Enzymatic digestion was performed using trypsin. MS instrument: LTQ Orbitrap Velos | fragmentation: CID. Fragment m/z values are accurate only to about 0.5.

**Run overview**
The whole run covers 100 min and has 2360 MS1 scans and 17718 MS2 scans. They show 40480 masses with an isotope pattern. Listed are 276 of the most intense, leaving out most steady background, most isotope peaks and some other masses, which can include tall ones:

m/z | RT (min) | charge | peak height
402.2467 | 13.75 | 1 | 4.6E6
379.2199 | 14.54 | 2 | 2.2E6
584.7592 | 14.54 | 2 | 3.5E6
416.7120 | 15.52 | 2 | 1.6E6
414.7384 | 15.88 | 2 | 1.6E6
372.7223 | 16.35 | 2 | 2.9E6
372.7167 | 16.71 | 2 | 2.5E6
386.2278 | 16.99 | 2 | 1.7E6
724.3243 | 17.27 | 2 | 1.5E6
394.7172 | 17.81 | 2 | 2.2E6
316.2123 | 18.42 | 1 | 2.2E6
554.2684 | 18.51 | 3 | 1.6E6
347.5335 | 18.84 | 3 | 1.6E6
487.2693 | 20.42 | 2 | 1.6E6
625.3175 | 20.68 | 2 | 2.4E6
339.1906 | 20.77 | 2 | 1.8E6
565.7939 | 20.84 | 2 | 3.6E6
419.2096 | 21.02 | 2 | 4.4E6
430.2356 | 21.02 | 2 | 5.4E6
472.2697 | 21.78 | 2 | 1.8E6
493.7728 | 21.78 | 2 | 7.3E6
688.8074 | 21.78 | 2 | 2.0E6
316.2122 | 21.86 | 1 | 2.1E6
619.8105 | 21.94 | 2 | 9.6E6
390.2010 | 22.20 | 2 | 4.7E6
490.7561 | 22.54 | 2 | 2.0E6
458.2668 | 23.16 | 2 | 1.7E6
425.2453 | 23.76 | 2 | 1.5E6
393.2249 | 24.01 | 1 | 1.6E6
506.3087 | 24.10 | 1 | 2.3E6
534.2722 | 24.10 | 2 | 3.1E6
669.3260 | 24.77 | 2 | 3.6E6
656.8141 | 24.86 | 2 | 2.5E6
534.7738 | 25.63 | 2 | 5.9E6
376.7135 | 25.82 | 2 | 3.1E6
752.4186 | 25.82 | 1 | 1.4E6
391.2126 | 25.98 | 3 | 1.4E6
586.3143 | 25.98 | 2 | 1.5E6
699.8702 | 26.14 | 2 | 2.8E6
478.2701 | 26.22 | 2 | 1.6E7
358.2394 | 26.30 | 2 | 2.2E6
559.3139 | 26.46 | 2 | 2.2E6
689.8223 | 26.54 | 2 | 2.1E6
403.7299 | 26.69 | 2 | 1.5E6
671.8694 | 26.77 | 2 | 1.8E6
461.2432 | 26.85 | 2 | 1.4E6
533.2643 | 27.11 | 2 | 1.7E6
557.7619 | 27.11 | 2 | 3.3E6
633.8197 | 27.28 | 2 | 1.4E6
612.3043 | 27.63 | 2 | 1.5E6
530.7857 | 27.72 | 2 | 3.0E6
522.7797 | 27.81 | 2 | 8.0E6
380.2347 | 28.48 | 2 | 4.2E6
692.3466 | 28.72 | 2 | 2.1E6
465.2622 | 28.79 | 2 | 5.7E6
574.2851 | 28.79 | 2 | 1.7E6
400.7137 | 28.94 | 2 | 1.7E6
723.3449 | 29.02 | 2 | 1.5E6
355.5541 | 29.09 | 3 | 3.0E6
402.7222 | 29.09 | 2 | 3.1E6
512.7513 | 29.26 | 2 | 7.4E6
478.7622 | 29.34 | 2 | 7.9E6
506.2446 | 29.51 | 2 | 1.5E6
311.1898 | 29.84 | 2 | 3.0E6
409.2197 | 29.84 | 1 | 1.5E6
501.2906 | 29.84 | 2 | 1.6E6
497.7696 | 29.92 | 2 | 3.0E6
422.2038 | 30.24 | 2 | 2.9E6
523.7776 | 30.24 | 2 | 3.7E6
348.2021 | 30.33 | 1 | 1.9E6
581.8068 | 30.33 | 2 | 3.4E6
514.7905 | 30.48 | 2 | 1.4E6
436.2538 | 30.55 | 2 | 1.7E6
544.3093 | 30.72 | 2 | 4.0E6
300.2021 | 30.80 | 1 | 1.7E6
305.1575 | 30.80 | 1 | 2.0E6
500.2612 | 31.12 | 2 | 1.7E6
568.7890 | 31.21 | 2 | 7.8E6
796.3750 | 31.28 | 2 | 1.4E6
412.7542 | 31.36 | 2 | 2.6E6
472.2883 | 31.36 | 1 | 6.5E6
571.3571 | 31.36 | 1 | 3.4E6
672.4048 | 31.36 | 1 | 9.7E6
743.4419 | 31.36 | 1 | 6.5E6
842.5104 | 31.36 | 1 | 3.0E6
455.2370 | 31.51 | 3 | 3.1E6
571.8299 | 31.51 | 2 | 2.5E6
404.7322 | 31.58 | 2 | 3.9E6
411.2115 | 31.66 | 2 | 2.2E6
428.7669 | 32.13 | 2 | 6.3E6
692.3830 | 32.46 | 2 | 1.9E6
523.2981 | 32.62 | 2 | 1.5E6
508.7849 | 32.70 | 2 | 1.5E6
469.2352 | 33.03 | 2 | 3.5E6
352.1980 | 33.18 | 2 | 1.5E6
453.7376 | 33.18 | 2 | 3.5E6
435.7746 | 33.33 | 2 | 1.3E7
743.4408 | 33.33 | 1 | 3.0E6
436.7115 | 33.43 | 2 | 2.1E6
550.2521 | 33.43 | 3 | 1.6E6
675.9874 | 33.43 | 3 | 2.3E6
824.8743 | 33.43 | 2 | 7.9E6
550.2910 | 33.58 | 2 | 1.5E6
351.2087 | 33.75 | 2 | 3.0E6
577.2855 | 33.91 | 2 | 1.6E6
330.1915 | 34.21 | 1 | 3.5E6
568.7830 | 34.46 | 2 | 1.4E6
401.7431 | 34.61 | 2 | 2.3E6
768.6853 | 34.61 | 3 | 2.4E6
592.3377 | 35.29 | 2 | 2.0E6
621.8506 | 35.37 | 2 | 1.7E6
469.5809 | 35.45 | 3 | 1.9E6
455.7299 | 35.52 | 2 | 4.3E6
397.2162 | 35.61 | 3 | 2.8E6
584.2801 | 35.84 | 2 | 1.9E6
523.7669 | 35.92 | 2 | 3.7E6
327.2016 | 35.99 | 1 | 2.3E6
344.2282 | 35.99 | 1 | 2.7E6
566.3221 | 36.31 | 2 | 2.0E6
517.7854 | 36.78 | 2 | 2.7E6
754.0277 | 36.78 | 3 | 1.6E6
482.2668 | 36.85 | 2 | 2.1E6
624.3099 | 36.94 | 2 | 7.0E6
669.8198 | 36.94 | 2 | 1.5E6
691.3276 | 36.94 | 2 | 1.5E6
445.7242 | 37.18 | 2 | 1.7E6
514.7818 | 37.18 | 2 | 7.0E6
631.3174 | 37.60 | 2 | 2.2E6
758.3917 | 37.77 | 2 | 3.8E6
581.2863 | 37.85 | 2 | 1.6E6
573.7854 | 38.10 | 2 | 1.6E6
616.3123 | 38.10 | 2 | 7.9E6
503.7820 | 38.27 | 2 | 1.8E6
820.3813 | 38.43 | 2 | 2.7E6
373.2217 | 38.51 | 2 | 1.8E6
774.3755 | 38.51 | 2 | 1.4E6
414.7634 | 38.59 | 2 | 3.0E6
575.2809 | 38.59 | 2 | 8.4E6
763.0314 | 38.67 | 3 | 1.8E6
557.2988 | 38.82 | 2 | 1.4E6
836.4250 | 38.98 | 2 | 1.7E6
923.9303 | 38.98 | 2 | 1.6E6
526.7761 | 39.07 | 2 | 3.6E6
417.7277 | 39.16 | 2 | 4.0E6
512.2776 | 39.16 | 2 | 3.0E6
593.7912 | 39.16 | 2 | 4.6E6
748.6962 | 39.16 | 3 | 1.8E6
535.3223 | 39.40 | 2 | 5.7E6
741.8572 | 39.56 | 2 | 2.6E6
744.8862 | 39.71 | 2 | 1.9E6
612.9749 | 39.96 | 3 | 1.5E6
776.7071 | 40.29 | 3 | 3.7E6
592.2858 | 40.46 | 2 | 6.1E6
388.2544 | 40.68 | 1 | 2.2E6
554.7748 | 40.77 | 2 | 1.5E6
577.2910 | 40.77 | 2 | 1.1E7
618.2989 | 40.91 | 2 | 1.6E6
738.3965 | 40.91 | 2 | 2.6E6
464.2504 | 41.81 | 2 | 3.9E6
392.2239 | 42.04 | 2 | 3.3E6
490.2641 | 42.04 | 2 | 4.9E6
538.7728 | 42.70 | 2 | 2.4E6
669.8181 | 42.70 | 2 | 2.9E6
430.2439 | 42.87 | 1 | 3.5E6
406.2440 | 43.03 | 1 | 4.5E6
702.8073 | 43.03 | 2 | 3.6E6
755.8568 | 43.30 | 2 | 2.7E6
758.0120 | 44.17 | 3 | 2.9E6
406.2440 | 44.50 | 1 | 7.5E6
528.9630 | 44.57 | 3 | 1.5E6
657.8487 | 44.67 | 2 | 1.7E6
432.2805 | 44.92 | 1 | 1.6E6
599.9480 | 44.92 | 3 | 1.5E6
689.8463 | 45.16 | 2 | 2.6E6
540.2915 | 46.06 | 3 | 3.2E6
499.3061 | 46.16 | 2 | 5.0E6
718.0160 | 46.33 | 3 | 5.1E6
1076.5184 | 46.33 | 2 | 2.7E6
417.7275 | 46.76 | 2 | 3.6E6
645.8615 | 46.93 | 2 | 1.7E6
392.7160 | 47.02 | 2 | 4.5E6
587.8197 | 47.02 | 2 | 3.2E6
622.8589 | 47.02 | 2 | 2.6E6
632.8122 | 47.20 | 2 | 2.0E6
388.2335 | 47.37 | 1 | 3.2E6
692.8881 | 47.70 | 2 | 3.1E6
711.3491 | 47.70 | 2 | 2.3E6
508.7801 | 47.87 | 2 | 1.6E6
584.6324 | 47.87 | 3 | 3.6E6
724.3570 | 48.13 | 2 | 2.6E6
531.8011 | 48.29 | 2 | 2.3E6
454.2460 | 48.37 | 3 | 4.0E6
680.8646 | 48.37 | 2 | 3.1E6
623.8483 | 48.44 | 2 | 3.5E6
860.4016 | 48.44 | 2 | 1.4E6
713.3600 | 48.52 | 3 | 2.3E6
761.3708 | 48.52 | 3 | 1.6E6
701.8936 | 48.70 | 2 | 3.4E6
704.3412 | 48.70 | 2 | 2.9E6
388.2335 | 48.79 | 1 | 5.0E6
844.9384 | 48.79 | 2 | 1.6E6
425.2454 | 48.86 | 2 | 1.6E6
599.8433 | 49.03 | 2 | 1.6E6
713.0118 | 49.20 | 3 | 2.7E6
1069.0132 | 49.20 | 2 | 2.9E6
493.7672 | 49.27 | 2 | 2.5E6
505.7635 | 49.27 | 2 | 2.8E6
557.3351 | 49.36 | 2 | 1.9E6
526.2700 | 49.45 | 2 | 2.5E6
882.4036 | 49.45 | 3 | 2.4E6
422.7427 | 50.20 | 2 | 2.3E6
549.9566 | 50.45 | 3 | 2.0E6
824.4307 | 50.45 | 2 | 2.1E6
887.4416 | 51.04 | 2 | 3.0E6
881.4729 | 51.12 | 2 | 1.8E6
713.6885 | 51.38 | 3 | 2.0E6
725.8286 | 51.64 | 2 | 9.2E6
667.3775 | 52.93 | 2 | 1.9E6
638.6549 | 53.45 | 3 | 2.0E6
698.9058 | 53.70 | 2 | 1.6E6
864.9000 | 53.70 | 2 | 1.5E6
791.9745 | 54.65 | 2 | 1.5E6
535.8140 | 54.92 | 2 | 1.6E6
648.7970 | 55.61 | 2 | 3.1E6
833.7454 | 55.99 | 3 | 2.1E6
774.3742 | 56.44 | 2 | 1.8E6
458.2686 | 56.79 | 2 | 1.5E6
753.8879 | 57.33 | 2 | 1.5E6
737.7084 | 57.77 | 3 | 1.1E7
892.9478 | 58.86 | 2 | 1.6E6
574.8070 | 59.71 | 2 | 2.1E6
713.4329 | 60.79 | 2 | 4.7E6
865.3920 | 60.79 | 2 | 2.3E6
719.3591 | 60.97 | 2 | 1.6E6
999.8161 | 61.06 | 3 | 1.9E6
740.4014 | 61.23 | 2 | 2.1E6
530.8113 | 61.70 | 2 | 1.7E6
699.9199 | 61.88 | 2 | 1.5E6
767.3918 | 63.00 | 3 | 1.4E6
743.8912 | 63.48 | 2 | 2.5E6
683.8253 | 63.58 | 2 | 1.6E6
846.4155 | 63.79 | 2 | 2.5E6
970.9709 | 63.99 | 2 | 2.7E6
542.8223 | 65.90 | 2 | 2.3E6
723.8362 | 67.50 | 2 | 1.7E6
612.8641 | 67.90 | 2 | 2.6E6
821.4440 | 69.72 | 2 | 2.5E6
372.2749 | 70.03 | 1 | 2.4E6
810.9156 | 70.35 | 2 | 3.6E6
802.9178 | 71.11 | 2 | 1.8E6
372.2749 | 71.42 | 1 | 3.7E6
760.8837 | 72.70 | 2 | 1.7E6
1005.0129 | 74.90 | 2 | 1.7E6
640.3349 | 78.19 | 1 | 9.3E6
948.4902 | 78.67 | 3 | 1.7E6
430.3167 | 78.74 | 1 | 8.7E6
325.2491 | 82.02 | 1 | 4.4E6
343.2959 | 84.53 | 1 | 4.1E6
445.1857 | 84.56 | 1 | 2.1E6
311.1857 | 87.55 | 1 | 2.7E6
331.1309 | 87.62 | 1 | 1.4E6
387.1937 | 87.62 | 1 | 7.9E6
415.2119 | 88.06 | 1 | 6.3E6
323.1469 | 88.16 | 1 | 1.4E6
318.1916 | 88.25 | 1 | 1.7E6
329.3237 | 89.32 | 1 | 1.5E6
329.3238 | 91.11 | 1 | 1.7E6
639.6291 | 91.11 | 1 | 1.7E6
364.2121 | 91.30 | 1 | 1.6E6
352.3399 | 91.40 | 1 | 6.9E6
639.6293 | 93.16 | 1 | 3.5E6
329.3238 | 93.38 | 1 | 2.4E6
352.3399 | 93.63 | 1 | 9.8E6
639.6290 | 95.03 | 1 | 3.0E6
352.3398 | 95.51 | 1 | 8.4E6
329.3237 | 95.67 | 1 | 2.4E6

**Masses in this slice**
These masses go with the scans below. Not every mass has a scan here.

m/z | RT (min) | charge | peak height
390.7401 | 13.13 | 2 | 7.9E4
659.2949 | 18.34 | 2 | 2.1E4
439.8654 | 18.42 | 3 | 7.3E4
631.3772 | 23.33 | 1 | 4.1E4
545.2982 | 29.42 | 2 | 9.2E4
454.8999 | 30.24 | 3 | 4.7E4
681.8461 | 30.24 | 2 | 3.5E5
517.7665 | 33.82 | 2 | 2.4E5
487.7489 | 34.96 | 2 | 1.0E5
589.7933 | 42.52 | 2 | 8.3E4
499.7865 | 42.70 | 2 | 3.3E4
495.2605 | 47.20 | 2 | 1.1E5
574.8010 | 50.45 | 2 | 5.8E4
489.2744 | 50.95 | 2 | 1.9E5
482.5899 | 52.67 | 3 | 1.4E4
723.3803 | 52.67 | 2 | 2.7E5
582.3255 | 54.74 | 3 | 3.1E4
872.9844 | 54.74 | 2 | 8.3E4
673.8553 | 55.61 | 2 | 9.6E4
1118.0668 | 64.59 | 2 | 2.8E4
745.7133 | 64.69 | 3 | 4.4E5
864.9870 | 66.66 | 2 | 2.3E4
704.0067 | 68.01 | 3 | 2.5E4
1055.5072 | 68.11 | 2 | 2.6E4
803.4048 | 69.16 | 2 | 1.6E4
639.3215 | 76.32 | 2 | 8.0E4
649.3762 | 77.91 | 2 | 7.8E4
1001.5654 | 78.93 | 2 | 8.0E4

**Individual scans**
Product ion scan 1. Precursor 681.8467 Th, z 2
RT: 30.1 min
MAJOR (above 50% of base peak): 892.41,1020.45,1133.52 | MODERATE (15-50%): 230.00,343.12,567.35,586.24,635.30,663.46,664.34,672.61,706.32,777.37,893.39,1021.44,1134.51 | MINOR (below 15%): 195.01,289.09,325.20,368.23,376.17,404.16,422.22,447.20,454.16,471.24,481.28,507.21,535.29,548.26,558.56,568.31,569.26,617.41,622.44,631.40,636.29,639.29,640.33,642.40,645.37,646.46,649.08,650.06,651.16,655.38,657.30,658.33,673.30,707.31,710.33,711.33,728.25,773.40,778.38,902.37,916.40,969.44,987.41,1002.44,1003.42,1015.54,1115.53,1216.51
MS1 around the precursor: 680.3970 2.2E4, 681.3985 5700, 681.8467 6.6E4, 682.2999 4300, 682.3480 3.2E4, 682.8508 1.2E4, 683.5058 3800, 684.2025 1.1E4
Peak identities: 1133.52 -> y12; 892.41 -> y10; 1020.45 -> y11; 706.32 -> y8; 635.30 -> y7; 1134.51 -> y12 iso1; 777.37 -> y9; 230.00 -> b2; 1021.44 -> y11 iso1; 893.39 -> y10 iso1; 567.35 -> y12^2; 343.12 -> b3; 672.61 -> prec-18^2; 586.24 -> b5; 728.25 -> b7; 548.26 -> y6; 657.30 -> b6; 471.24 -> b4; 636.29 -> y7 iso1; 376.17 -> y4; 639.29 -> b6-18; 622.44 -> y13-18^2; 707.31 -> y8 iso1; 778.38 -> y9 iso1; 1003.42 -> y11-17; 710.33 -> b7-18; 447.20 -> y5; 916.40 -> b9; 617.41 -> y7-18; 454.16 -> b4-17; 289.09 -> y3; 1115.53 -> y12-18; 1216.51 -> b13; 987.41 -> b10; 969.44 -> b10-18; 631.40 -> y13^2; 325.20 -> b3-18; 658.33 -> b6 iso1; 1002.44 -> y11-18
Peptide candidates:
1. TQLQDAASTASAAK	near certain, 99%

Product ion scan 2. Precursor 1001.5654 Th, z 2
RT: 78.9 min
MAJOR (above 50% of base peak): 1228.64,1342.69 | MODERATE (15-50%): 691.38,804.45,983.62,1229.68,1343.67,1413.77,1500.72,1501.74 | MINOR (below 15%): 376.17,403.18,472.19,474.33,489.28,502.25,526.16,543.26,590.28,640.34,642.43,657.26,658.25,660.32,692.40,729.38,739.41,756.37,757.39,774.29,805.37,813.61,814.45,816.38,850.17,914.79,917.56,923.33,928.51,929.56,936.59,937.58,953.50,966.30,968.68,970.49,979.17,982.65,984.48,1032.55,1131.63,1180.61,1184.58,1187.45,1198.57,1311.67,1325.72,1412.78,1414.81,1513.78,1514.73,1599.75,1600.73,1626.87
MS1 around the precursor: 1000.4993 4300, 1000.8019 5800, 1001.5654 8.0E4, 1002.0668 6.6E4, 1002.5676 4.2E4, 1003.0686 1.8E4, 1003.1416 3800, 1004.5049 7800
Peak identities: 1228.64 -> y11; 1342.69 -> y12; 1229.68 -> y11 iso1; 1500.72 -> y14; 1343.67 -> y12 iso1; 691.38 -> y6; 804.45 -> y7; 1501.74 -> y14 iso1; 1413.77 -> y13; 757.39 -> b8-17; 774.29 -> b8; 1032.55 -> y9; 1599.75 -> y15; 489.28 -> y4; 376.17 -> y3; 1198.57 -> b12; 970.49 -> b10; 1414.81 -> y13 iso1; 917.56 -> y8; 590.28 -> y5; 756.37 -> b8-18; 660.32 -> b7; 692.40 -> y6 iso1; 1311.67 -> b13; 1600.73 -> y15 iso1; 502.25 -> b5; 805.37 -> y7 iso1; 642.43 -> b7-18; 1626.87 -> b16; 1513.78 -> b15; 1325.72 -> y12-17; 1412.78 -> b14; 1180.61 -> b12-18; 1131.63 -> y10; 1514.73 -> b15 iso1; 472.19 -> y4-17; 403.18 -> b4; 474.33 -> a5; 953.50 -> b10-17
Peptide candidates:
1. GVFVVSANPVDILTTLTQK	near certain, 99%

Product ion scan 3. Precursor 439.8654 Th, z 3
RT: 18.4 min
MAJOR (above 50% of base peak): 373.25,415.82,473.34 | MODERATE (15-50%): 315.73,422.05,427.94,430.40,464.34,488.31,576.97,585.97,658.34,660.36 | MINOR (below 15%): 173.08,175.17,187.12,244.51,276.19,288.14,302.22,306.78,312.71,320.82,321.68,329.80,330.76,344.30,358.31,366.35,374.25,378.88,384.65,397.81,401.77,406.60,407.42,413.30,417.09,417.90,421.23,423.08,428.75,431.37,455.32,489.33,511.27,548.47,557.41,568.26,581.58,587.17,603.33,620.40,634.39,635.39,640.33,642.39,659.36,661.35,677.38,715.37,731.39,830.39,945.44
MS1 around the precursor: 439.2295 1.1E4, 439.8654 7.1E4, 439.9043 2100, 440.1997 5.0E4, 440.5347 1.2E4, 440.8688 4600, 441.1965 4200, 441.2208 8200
Peak identities: 473.34 -> b10^2; 373.25 -> y3; 415.82 -> b9^2; 585.97 -> y12^2; 488.31 -> y4; 658.34 -> b7; 660.36 -> y6; 464.34 -> b10-18^2; 576.97 -> y12-18^2; 187.12 -> b2-18 or y3^2; 603.33 -> y5; 557.41 -> y11^2; 374.25 -> y3 iso1; 715.37 -> b8; 830.39 -> b9; 330.76 -> y6^2; 945.44 -> b10; 489.33 -> y4 iso1; 413.30 -> b4; 329.80 -> b7^2; 659.36 -> b7 iso1; 661.35 -> y6 iso1; 175.17 -> y1; 731.39 -> y7; 640.33 -> b7-18; 302.22 -> y5^2; 358.31 -> b8^2
Peptide candidates:
1. FGAHSSAGDDPTR	near certain, 99%

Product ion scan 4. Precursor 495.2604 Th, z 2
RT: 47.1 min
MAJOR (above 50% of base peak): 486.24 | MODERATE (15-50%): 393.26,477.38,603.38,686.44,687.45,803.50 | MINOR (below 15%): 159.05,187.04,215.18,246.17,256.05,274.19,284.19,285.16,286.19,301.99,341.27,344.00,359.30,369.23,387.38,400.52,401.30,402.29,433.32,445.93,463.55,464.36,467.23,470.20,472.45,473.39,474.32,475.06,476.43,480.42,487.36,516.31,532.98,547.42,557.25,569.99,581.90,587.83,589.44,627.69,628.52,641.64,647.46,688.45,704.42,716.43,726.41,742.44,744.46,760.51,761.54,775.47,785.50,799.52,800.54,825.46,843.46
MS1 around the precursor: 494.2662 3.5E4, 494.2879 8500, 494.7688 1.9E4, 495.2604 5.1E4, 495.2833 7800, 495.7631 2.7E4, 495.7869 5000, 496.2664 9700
Peak identities: 486.24 -> prec-18^2; 803.50 -> y7; 393.26 -> y7-18^2; 603.38 -> y5; 187.04 -> b2; 716.43 -> y6; 785.50 -> y7-18; 402.29 -> y7^2; 843.46 -> b8; 474.32 -> y4; 369.23 -> b4-18; 825.46 -> b8-18; 274.19 -> b3; 744.46 -> b7
Peptide candidates:
1. GESLEDIVK	near certain, 99%

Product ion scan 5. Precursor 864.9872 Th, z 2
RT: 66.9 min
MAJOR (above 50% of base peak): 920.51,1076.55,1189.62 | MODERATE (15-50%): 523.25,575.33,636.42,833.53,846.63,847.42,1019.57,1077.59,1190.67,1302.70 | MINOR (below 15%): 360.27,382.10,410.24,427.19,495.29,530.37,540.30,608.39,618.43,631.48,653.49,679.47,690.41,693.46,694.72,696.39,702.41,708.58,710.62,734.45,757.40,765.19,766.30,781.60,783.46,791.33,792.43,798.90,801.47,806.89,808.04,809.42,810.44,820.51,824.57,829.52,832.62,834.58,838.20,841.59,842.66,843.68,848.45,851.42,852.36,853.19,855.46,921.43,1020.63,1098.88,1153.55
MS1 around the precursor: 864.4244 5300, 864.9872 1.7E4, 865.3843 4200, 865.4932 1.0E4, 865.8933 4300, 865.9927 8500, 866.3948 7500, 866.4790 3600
Peak identities: 1076.55 -> y12; 1189.62 -> y13; 920.51 -> y10; 833.53 -> y9; 1077.59 -> y12 iso1; 1019.57 -> y11; 1190.67 -> y13 iso1; 1302.70 -> y14; 523.25 -> b6-17; 636.42 -> b7-17; 702.41 -> y8; 921.43 -> y10 iso1; 540.30 -> b6; 809.42 -> b9; 792.43 -> b9-17; 631.48 -> y7; 834.58 -> y9 iso1; 810.44 -> b9 iso1; 693.46 -> b8-17; 653.49 -> b7; 427.19 -> b5; 360.27 -> y4; 530.37 -> y6; 410.24 -> b5-17; 1020.63 -> y11 iso1
Peptide candidates:
1. LGANAILGVSMATAVAAAK	near certain, 99%

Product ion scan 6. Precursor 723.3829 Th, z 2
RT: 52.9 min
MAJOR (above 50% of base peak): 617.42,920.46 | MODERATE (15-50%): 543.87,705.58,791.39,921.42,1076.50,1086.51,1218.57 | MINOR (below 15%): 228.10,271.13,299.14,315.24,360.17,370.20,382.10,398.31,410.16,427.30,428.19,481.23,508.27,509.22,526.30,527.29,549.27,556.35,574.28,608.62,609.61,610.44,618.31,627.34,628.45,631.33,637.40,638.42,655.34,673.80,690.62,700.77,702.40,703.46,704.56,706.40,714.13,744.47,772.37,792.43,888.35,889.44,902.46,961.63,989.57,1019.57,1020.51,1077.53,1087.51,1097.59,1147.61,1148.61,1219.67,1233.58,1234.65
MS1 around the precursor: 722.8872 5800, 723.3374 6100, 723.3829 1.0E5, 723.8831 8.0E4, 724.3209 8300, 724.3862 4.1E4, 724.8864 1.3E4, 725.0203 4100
Peak identities: 920.46 -> y8; 1218.57 -> y12; 1076.50 -> y10; 791.39 -> y7; 702.40 -> y6-18; 1147.61 -> y11; 1219.67 -> y12 iso1; 526.30 -> b6; 1019.57 -> y9; 508.27 -> y4 or b6-18; 655.34 -> b7; 1077.53 -> y10 iso1; 299.14 -> b3; 792.43 -> y7 iso1; 714.13 -> prec-18^2; 410.16 -> b5-17; 1148.61 -> y11 iso1; 370.20 -> b4; 228.10 -> b2; 902.46 -> y8-18; 1020.51 -> y9 iso1; 673.80 -> y13^2; 574.28 -> y11^2; 703.46 -> y6-18 iso1; 637.40 -> b7-18; 427.30 -> b5; 627.34 -> a7; 271.13 -> a3; 527.29 -> b6 iso1
Peptide candidates:
1. VQAAGVEAPDFTLK	near certain, 99%

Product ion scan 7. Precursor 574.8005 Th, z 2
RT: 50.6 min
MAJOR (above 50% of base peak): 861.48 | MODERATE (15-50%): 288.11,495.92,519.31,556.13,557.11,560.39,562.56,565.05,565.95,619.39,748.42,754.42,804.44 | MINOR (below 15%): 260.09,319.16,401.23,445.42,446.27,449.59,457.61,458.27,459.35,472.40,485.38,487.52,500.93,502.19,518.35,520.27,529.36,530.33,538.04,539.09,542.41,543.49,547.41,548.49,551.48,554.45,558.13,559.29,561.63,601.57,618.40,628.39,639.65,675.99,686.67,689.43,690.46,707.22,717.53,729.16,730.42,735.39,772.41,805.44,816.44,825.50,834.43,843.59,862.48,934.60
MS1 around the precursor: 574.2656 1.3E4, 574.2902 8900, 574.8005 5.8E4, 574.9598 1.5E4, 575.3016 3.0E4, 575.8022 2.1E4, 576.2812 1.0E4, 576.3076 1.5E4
Peak identities: 861.48 -> y7; 748.42 -> y6; 288.11 -> b2 or y2; 619.39 -> y5; 518.35 -> y4; 260.09 -> a2; 530.33 -> b4; 730.42 -> y6-18; 401.23 -> b3; 862.48 -> y7 iso1
Peptide candidates:
1. TWLETETLR	likely, 75%
2. something unlisted	long shot, 25%

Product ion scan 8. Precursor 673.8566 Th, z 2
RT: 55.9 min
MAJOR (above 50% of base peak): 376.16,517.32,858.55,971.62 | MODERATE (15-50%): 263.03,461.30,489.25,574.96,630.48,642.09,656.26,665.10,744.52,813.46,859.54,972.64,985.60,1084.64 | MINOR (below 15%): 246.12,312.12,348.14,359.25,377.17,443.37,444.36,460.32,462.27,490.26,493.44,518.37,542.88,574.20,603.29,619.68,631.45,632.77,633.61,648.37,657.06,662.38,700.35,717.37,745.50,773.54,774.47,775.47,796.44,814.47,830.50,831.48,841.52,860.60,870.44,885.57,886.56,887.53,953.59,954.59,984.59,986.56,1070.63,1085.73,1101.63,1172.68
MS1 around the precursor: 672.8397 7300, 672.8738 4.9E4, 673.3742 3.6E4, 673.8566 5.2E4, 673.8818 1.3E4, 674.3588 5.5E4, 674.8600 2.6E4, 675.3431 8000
Peak identities: no assignments
Peptide candidates: unidentified

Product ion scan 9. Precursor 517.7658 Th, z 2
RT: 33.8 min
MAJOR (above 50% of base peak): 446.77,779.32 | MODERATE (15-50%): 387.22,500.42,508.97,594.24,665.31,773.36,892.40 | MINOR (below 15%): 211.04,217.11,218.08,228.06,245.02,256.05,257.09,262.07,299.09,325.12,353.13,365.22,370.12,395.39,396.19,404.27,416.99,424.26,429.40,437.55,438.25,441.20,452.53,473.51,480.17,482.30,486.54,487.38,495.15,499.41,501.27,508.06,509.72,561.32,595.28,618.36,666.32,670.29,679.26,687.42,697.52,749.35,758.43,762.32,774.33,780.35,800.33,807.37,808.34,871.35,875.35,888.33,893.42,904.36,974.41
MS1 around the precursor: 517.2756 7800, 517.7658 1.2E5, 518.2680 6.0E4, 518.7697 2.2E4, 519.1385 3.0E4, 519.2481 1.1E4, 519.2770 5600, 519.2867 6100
Peak identities: 446.77 -> y8^2; 779.32 -> y7; 665.31 -> y6; 594.24 -> y5; 508.97 -> prec-18^2; 892.40 -> y8; 780.35 -> y7 iso1; 424.26 -> b5-17; 482.30 -> y9^2; 256.05 -> b3; 370.12 -> b4; 666.32 -> y6 iso1; 480.17 -> y4; 441.20 -> b5; 875.35 -> y8-17; 595.28 -> y5 iso1; 228.06 -> a3; 365.22 -> y3; 871.35 -> b9-17; 893.42 -> y8 iso1; 888.33 -> b9; 353.13 -> b4-17; 670.29 -> b7; 762.32 -> y7-17; 218.08 -> y2; 800.33 -> b8-17
Peptide candidates:
1. AALNANDFAK	near certain, 99%

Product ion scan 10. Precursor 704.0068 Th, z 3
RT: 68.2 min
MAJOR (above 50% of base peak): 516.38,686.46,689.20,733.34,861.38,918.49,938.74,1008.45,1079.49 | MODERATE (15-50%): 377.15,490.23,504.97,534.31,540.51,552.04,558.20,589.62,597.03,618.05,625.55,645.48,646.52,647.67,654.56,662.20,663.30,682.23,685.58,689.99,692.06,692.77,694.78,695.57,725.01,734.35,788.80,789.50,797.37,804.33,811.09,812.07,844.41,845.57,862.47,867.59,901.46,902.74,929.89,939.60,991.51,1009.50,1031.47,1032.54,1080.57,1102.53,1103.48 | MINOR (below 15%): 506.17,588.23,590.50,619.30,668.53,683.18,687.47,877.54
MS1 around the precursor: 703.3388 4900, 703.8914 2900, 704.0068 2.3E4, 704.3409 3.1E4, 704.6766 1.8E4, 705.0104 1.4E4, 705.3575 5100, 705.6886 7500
Peak identities: 733.34 -> y6 or b7; 1008.45 -> y8; 1079.49 -> y9; 516.38 -> b10^2; 861.38 -> y7; 689.20 -> y12^2 or b13^2; 938.74 -> y17^2; 918.49 -> b9; 1009.50 -> y8 iso1; 552.04 -> b11^2; 1102.53 -> b11; 662.20 -> b6; 1031.47 -> b10; 811.09 -> b15^2; 804.33 -> b8; 1080.57 -> y9 iso1; 1032.54 -> b10 iso1; 1103.48 -> b11 iso1; 725.01 -> y13^2; 597.03 -> y10^2; 534.31 -> b5; 867.59 -> b16^2; 625.55 -> b12^2; 540.51 -> y9^2; 490.23 -> y4; 788.80 -> y14^2; 377.15 -> y3; 862.47 -> y7 iso1; 663.30 -> b6 iso1; 619.30 -> y5
Peptide candidates:
1. AYADLQAANIAFQNELDDK	near certain, 99%

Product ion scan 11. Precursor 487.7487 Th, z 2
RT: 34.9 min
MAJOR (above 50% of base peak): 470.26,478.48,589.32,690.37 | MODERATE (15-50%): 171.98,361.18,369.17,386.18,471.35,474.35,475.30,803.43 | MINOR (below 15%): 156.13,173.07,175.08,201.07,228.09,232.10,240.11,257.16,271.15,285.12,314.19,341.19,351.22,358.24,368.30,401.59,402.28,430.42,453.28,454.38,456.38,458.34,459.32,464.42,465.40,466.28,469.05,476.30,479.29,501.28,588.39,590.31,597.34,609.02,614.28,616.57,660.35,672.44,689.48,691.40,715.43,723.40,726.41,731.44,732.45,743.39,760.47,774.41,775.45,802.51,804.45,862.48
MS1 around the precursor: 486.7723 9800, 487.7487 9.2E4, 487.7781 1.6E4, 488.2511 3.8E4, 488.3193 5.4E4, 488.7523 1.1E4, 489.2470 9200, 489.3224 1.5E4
Peak identities: 690.37 -> y6; 478.48 -> prec-18^2; 589.32 -> y5; 369.17 -> b4-17; 474.35 -> y4; 803.43 -> y7; 171.98 -> b2; 386.18 -> b4; 361.18 -> y3; 285.12 -> b3; 691.40 -> y6 iso1; 402.28 -> y7^2; 175.08 -> y1; 232.10 -> y2; 614.28 -> b6; 590.31 -> y5 iso1; 743.39 -> b7; 257.16 -> a3; 597.34 -> b6-17; 726.41 -> b7-17; 501.28 -> b5; 804.45 -> y7 iso1; 358.24 -> a4
Peptide candidates:
1. GNITDLEGR	near certain, 99%

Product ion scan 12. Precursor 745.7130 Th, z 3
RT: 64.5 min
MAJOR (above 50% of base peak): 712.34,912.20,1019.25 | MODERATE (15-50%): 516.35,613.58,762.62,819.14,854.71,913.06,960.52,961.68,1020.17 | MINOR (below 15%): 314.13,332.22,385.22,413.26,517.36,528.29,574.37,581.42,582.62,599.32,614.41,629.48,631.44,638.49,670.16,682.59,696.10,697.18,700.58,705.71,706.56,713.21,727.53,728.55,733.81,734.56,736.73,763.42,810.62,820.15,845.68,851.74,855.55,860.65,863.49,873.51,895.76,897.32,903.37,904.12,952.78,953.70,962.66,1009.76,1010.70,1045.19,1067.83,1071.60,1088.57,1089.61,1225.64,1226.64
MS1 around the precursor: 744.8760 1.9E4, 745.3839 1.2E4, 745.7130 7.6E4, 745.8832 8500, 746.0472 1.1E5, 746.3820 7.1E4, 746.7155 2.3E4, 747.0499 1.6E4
Peak identities: 912.20 -> y17^2; 712.34 -> b7; 1019.25 -> y19^2; 961.68 -> y18^2; 854.71 -> y16^2; 819.14 -> y15^2; 960.52 -> y9; 613.58 -> y11^2; 762.62 -> y14^2; 516.35 -> y5; 1088.57 -> y10; 860.65 -> b16^2; 638.49 -> b12^2; 631.44 -> y6; 713.21 -> b7 iso1; 574.37 -> b11^2; 1225.64 -> y11; 314.13 -> b3; 413.26 -> b4; 1089.61 -> y10 iso1; 385.22 -> a4; 528.29 -> b5; 873.51 -> y8; 517.36 -> y5 iso1; 1226.64 -> y11 iso1; 599.32 -> b6; 1071.60 -> y10-17; 332.22 -> y3; 1045.19 -> b20^2
Peptide candidates:
1. TPDVDAINALHQSELDALNAK	near certain, 99%

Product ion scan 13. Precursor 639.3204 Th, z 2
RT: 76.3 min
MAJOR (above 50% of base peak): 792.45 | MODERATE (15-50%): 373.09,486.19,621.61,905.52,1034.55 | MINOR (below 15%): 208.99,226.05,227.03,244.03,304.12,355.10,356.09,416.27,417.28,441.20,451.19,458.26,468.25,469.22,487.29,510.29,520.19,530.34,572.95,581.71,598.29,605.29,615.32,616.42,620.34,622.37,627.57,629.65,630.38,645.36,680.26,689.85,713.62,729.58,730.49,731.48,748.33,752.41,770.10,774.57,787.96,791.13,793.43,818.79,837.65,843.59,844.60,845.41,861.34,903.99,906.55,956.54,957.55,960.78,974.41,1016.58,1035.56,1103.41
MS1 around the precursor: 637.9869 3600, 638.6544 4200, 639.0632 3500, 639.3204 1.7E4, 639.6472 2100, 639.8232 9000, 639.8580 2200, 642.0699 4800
Peak identities: 792.45 -> y6; 1034.55 -> y8; 905.52 -> y7; 373.09 -> b3; 486.19 -> b4; 244.03 -> b2; 530.34 -> y4; 417.28 -> y3; 645.36 -> y5; 974.41 -> b8; 861.34 -> b7; 304.12 -> y2; 793.43 -> y6 iso1; 469.22 -> b4-17; 458.26 -> a4; 356.09 -> b3-17; 487.29 -> b4 iso1; 227.03 -> b2-17; 748.33 -> b6; 1103.41 -> b9; 1035.56 -> y8 iso1; 630.38 -> prec-18^2; 615.32 -> b5-18; 468.25 -> b4-18; 1016.58 -> y8-18; 906.55 -> y7 iso1; 226.05 -> b2-18
Peptide candidates:
1. DQEIFDLIER	near certain, 99%

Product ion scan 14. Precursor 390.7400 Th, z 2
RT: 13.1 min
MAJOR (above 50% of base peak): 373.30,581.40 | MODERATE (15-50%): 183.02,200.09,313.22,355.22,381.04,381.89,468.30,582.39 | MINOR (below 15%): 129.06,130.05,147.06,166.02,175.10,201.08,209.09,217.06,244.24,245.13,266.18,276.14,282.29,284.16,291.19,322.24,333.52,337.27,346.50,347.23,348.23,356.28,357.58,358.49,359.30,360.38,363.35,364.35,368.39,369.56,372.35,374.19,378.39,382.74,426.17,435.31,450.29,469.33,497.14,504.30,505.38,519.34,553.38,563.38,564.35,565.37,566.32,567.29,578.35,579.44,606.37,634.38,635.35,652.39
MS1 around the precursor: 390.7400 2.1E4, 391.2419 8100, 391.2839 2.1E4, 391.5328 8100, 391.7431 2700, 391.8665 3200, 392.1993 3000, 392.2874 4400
Peak identities: 581.40 -> y5; 468.30 -> y4; 200.09 -> b2; 355.22 -> y3; 381.89 -> prec-18^2; 582.39 -> y5 iso1; 313.22 -> b3; 183.02 -> b2-17; 563.38 -> y5-18; 634.38 -> b6; 450.29 -> y4-18; 147.06 -> y1; 337.27 -> y3-18; 356.28 -> y3 iso1; 284.16 -> y2; 130.05 -> y1-17; 129.06 -> y1-18; 266.18 -> y2-18; 606.37 -> a6; 635.35 -> b6 iso1
Peptide candidates:
1. AQLIAHK	near certain, 99%

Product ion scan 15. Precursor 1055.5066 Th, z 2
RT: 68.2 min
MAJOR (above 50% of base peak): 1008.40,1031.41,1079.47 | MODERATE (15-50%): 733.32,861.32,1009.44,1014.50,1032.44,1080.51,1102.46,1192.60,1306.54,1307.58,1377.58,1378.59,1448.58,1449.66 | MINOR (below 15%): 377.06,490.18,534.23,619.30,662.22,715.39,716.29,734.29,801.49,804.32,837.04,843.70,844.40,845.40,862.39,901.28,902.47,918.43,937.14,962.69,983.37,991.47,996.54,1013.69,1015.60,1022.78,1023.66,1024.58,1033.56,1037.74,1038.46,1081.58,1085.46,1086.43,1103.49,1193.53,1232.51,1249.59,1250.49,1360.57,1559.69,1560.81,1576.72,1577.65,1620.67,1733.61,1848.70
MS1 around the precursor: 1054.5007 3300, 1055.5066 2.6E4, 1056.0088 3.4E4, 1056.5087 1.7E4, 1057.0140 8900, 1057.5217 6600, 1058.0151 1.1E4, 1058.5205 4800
Same neutral mass as scan 10, at another charge and at about the same time. Shared peaks include scan 10's b10, b11, y3, y4, y5, y7, y8 and y9.
Peak identities: 1079.47 -> y9; 1008.40 -> y8; 1031.41 -> b10; 1080.51 -> y9 iso1; 1377.58 -> y12; 1306.54 -> y11; 1032.44 -> b10 iso1; 1448.58 -> y13; 733.32 -> b7 or y6; 1009.44 -> y8 iso1; 1378.59 -> y12 iso1; 1014.50 -> b10-17; 1307.58 -> y11 iso1; 1449.66 -> y13 iso1; 861.32 -> y7; 1192.60 -> y10; 1102.46 -> b11; 844.40 -> y7-17; 1193.53 -> y10 iso1; 862.39 -> y7 iso1; 1085.46 -> b11-17; 1249.59 -> b12; 1015.60 -> b10-17 iso1; 619.30 -> y5; 1360.57 -> b13-17 or y12-17; 490.18 -> y4; 1103.49 -> b11 iso1; 1232.51 -> b12-17; 662.22 -> b6; 1250.49 -> b12 iso1; 804.32 -> b8; 1576.72 -> y14; 991.47 -> y8-17; 1620.67 -> b15; 377.06 -> y3; 1577.65 -> y14 iso1; 1848.70 -> b17; 918.43 -> b9; 1559.69 -> y14-17; 901.28 -> b9-17; 1086.43 -> b11-17 iso1; 534.23 -> b5; 1560.81 -> y14-17 iso1
Peptide candidates:
1. AYADLQAANIAFQNELDDK	near certain, 99%

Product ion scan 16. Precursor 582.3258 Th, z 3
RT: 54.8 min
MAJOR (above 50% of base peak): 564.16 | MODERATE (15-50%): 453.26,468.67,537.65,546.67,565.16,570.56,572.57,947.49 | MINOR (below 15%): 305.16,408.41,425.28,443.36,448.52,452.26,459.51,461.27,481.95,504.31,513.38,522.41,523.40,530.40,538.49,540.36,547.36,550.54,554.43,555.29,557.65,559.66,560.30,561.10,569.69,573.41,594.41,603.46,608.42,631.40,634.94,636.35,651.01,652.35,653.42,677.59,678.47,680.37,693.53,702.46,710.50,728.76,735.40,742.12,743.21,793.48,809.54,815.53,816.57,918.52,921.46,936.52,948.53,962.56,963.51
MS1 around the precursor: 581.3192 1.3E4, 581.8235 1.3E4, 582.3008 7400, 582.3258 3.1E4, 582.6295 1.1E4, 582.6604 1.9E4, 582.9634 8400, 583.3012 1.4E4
Relative to scan 5, the neutral mass is about 16.00 Da heavier. Recurring here: scan 5's b6, b7, b9, y6, y7 and y8. Moved by the same mass: that scan's y10 to 936.52.
Peak identities: 809.54 -> b9; 634.94 -> b14-18^2; 603.46 -> y13^2; 631.40 -> y7; 530.40 -> y6; 702.46 -> y8; 540.36 -> b6; 653.42 -> b7; 425.28 -> y9^2; 608.42 -> b13^2; 523.40 -> b6-17; 710.50 -> b8; 936.52 -> y10; 918.52 -> y10-18
Peptide candidates:
1. LGANAILGVSM[+15.9949]ATAVAAAK	near certain, 99%

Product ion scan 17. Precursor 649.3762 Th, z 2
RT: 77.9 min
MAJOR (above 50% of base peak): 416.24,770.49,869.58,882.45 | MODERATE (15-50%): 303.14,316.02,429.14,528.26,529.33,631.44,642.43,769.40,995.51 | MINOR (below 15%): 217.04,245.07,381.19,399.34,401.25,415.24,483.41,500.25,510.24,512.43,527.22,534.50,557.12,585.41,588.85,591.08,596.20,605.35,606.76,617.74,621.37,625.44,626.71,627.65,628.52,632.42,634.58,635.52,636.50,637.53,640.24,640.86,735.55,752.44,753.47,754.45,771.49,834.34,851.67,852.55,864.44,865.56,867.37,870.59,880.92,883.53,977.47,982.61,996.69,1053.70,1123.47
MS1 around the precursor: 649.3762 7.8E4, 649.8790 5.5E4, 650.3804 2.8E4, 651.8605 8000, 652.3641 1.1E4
Peak identities: 882.45 -> b8; 416.24 -> y3; 770.49 -> y6; 869.58 -> y7; 529.33 -> y4; 769.40 -> b7; 995.51 -> b9; 528.26 -> b5; 642.43 -> y5; 429.14 -> b4; 316.02 -> b3; 303.14 -> y2; 982.61 -> y8; 640.24 -> prec-18^2; 527.22 -> y9^2; 245.07 -> b2; 864.44 -> b8-18; 852.55 -> y7-17; 753.47 -> y6-17; 1053.70 -> y9; 510.24 -> b5-18; 883.53 -> b8 iso1; 870.59 -> y7 iso1; 771.49 -> y6 iso1; 500.25 -> a5; 625.44 -> y5-17; 401.25 -> a4; 217.04 -> a2; 977.47 -> b9-18; 996.69 -> b9 iso1
Peptide candidates:
1. DEALVQLLLQR	near certain, 99%

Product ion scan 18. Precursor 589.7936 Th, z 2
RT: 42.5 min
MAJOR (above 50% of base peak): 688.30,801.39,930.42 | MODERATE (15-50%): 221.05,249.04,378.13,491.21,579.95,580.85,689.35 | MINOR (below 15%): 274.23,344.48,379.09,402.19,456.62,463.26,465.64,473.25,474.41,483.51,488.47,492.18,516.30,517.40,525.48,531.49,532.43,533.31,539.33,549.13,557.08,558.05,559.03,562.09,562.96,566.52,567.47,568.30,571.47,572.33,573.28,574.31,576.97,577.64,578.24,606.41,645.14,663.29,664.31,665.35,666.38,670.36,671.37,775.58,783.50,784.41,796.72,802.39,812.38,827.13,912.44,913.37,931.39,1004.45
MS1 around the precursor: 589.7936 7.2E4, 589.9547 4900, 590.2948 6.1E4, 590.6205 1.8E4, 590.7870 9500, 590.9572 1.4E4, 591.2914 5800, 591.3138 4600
Peak identities: 688.30 -> y6; 801.39 -> y7; 930.42 -> y8; 378.13 -> b3; 491.21 -> b4; 249.04 -> b2; 689.35 -> y6 iso1; 221.05 -> a2; 580.85 -> prec-18^2; 931.39 -> y8 iso1; 802.39 -> y7 iso1; 573.28 -> y5; 465.64 -> y8^2; 516.30 -> y4; 912.44 -> y8-18; 473.25 -> b4-18; 274.23 -> y2; 463.26 -> a4; 578.24 -> a5; 574.31 -> y5 iso1; 492.18 -> b4 iso1; 402.19 -> y3; 1004.45 -> b9; 379.09 -> b3 iso1; 663.29 -> b6
Peptide candidates:
1. TFELN[+0.9840]GNQVR	very likely, 95%

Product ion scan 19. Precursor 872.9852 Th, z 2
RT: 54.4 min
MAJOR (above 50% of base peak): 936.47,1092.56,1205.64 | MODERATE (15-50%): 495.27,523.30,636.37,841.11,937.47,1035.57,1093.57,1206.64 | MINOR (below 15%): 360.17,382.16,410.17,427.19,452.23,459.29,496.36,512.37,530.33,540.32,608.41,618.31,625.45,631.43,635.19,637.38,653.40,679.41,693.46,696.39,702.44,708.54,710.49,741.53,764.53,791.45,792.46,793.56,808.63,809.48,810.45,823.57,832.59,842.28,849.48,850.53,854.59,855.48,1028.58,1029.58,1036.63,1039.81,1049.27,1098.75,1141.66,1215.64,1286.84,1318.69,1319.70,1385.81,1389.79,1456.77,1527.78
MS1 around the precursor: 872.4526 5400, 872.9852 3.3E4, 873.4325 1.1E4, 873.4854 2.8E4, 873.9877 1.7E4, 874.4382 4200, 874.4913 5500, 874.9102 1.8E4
The same neutral mass as scan 16, in a different charge state and at about the same time. Recurring here: scan 16's b6, b7, b8, b9, y6, y7, y8 and y10.
Peak identities: 1092.56 -> y12; 1205.64 -> y13; 936.47 -> y10; 1093.57 -> y12 iso1; 1206.64 -> y13 iso1; 1035.57 -> y11; 937.47 -> y10 iso1; 523.30 -> b6-17; 636.37 -> b7-17; 849.48 -> y9; 1318.69 -> y14; 792.46 -> b9-17; 809.48 -> b9; 540.32 -> b6; 653.40 -> b7; 702.44 -> y8; 850.53 -> y9 iso1; 693.46 -> b8-17; 1036.63 -> y11 iso1; 427.19 -> b5; 1385.81 -> b15; 1319.70 -> y14 iso1; 410.17 -> b5-17; 360.17 -> y4; 631.43 -> y7; 810.45 -> b9 iso1; 530.33 -> y6; 791.45 -> b9-18; 1456.77 -> b16; 637.38 -> b7-17 iso1; 625.45 -> a7; 1215.64 -> b13; 1527.78 -> b17; 459.29 -> y5; 793.56 -> b9-17 iso1; 710.49 -> b8; 1389.79 -> y15
Peptide candidates:
1. LGANAILGVSM[+15.9949]ATAVAAAK	near certain, 99%

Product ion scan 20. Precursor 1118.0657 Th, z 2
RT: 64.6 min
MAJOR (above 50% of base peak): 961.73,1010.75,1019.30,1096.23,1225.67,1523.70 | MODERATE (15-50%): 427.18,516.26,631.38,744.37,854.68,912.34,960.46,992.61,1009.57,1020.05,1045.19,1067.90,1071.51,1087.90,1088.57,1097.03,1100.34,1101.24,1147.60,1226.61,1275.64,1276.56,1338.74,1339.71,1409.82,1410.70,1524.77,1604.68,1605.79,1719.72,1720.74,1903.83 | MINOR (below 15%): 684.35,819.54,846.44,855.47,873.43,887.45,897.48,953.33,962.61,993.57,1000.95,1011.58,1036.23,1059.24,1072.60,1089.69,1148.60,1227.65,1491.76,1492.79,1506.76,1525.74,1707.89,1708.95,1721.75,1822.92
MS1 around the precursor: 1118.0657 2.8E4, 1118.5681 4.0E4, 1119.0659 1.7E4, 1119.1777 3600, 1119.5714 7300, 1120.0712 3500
The same neutral mass as scan 12, in a different charge state and at about the same time. The peaks in common include scan 12's y6, y8, y9, y10, y11, y16^2, y18^2 and y19^2.
Peak identities: 1225.67 -> y11; 1019.30 -> y19^2; 961.73 -> y18^2; 1523.70 -> y14; 1226.61 -> y11 iso1; 960.46 -> y9; 1088.57 -> y10; 1524.77 -> y14 iso1; 854.68 -> y16^2; 516.26 -> y5; 1719.72 -> b16; 1338.74 -> y12; 1045.19 -> b20^2; 1147.60 -> b11; 1339.71 -> y12 iso1; 1275.64 -> b12; 1604.68 -> b15; 1720.74 -> b16 iso1; 1071.51 -> y10-17; 1410.70 -> y13 iso1; 1903.83 -> b18; 744.37 -> y7; 1409.82 -> y13; 992.61 -> b10-18; 1276.56 -> b12 iso1; 1009.57 -> b19^2; 631.38 -> y6; 427.18 -> y4-18; 1605.79 -> b15 iso1; 1089.69 -> y10 iso1; 993.57 -> b10-18 iso1; 897.48 -> b9; 873.43 -> y8; 1491.76 -> b14; 1708.95 -> y16 iso1; 1148.60 -> b11 iso1; 1072.60 -> y10-17 iso1; 1492.79 -> b14 iso1; 1822.92 -> y17; 1707.89 -> y16; 684.35 -> a7; 1506.76 -> y14-17
Peptide candidates:
1. TPDVDAINALHQSELDALNAK	near certain, 99%

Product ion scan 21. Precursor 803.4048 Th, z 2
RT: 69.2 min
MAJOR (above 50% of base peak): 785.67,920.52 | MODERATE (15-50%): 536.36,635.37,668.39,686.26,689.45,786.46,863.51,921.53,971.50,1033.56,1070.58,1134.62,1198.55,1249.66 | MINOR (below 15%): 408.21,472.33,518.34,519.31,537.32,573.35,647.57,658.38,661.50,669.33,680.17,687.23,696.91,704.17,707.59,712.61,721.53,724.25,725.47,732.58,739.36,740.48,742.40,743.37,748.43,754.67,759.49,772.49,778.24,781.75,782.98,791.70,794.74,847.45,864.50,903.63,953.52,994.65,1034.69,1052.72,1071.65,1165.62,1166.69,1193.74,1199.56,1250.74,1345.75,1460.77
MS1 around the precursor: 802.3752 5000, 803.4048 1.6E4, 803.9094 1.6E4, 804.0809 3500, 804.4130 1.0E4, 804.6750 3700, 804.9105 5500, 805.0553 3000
Peak identities: 920.52 -> y8; 921.53 -> y8 iso1; 686.26 -> b7; 536.36 -> y4; 1070.58 -> b11; 1249.66 -> y11; 1033.56 -> y9; 668.39 -> b7-18; 863.51 -> y7; 635.37 -> y5; 1134.62 -> y10; 1198.55 -> b12; 971.50 -> b10; 519.31 -> y4-17; 408.21 -> y3; 1034.69 -> y9 iso1; 1071.65 -> b11 iso1; 518.34 -> y4-18; 748.43 -> y6; 1199.56 -> b12 iso1; 687.23 -> b7 iso1; 1250.74 -> y11 iso1; 743.37 -> b8; 472.33 -> b5; 573.35 -> b6; 864.50 -> y7 iso1; 537.32 -> y4 iso1; 1345.75 -> b13; 732.58 -> y13^2; 658.38 -> a7; 953.52 -> b10-18
Peptide candidates:
1. AADVDTLGDLVQFNK	very likely, 90%

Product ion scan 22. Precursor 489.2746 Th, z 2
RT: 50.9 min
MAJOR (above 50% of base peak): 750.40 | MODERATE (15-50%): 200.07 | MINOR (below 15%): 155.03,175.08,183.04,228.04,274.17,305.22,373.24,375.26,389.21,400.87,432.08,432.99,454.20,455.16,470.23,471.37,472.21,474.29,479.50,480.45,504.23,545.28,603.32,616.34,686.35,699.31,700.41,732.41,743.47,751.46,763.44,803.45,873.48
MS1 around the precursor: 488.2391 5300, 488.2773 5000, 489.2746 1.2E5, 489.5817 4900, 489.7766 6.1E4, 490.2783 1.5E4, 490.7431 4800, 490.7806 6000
Peak identities: 750.40 -> y6; 200.07 -> a2; 228.04 -> b2; 603.32 -> y5; 480.45 -> prec-18^2; 375.26 -> b3; 474.29 -> y4; 751.46 -> y6 iso1; 732.41 -> y6-18; 175.08 -> y1; 274.17 -> y2; 373.24 -> y3; 504.23 -> b4; 803.45 -> b7
Peptide candidates:
1. NIFETVVR	near certain, 98%

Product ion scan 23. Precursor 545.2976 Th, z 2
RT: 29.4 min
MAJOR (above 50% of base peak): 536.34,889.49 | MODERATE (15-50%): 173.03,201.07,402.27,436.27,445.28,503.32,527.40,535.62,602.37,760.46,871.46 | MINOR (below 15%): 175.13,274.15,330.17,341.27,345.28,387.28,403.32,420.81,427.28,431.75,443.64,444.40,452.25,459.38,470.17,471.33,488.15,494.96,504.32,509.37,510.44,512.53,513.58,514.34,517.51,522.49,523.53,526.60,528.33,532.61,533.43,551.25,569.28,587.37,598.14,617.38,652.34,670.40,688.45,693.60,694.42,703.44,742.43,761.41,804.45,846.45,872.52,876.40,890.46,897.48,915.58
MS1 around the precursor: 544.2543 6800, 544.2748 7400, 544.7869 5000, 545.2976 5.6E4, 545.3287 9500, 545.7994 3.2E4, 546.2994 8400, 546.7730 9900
Peak identities: 889.49 -> y9; 536.34 -> prec-18^2; 503.32 -> y5; 760.46 -> y8; 402.27 -> y4; 602.37 -> y6; 445.28 -> y9^2; 871.46 -> y9-18; 201.07 -> b2; 436.27 -> y9-18^2; 173.03 -> a2; 470.17 -> b5-18; 569.28 -> b6-18; 890.46 -> y9 iso1; 703.44 -> y7; 587.37 -> b6; 330.17 -> b3; 488.15 -> b5; 670.40 -> b7-18; 504.32 -> y5 iso1; 688.45 -> b7; 742.43 -> y8-18; 274.15 -> y2; 761.41 -> y8 iso1; 345.28 -> y3; 403.32 -> y4 iso1; 471.33 -> b5-18 iso1; 897.48 -> b10-18; 915.58 -> b10; 387.28 -> b4; 175.13 -> y1
Peptide candidates:
1. TVEGTVTGAVR	near certain, 99%

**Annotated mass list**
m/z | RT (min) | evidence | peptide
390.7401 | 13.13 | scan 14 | AQLIAHK
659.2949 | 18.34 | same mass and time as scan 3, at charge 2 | FGAHSSAGDDPTR
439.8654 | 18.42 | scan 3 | FGAHSSAGDDPTR
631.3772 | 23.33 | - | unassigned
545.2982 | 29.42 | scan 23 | TVEGTVTGAVR
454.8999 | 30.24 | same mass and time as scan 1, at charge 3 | TQLQDAASTASAAK
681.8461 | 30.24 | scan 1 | TQLQDAASTASAAK
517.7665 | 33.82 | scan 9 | AALNANDFAK
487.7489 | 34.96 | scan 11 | GNITDLEGR
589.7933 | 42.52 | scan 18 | TFELN[+0.9840]GNQVR
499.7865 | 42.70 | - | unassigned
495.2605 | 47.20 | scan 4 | GESLEDIVK
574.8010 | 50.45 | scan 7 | TWLETETLR (uncertain)
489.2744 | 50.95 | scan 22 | NIFETVVR
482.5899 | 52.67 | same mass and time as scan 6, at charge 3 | VQAAGVEAPDFTLK
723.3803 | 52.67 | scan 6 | VQAAGVEAPDFTLK
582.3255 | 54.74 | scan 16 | LGANAILGVSM[+15.9949]ATAVAAAK
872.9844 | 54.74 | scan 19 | LGANAILGVSM[+15.9949]ATAVAAAK
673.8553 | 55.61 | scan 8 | unassigned
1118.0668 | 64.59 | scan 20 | TPDVDAINALHQSELDALNAK
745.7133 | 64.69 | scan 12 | TPDVDAINALHQSELDALNAK
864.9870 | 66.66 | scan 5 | LGANAILGVSMATAVAAAK
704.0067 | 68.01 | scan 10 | AYADLQAANIAFQNELDDK
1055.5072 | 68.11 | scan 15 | AYADLQAANIAFQNELDDK
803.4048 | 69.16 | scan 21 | AADVDTLGDLVQFNK
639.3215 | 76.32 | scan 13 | DQEIFDLIER
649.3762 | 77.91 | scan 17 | DEALVQLLLQR
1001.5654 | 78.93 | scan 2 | GVFVVSANPVDILTTLTQK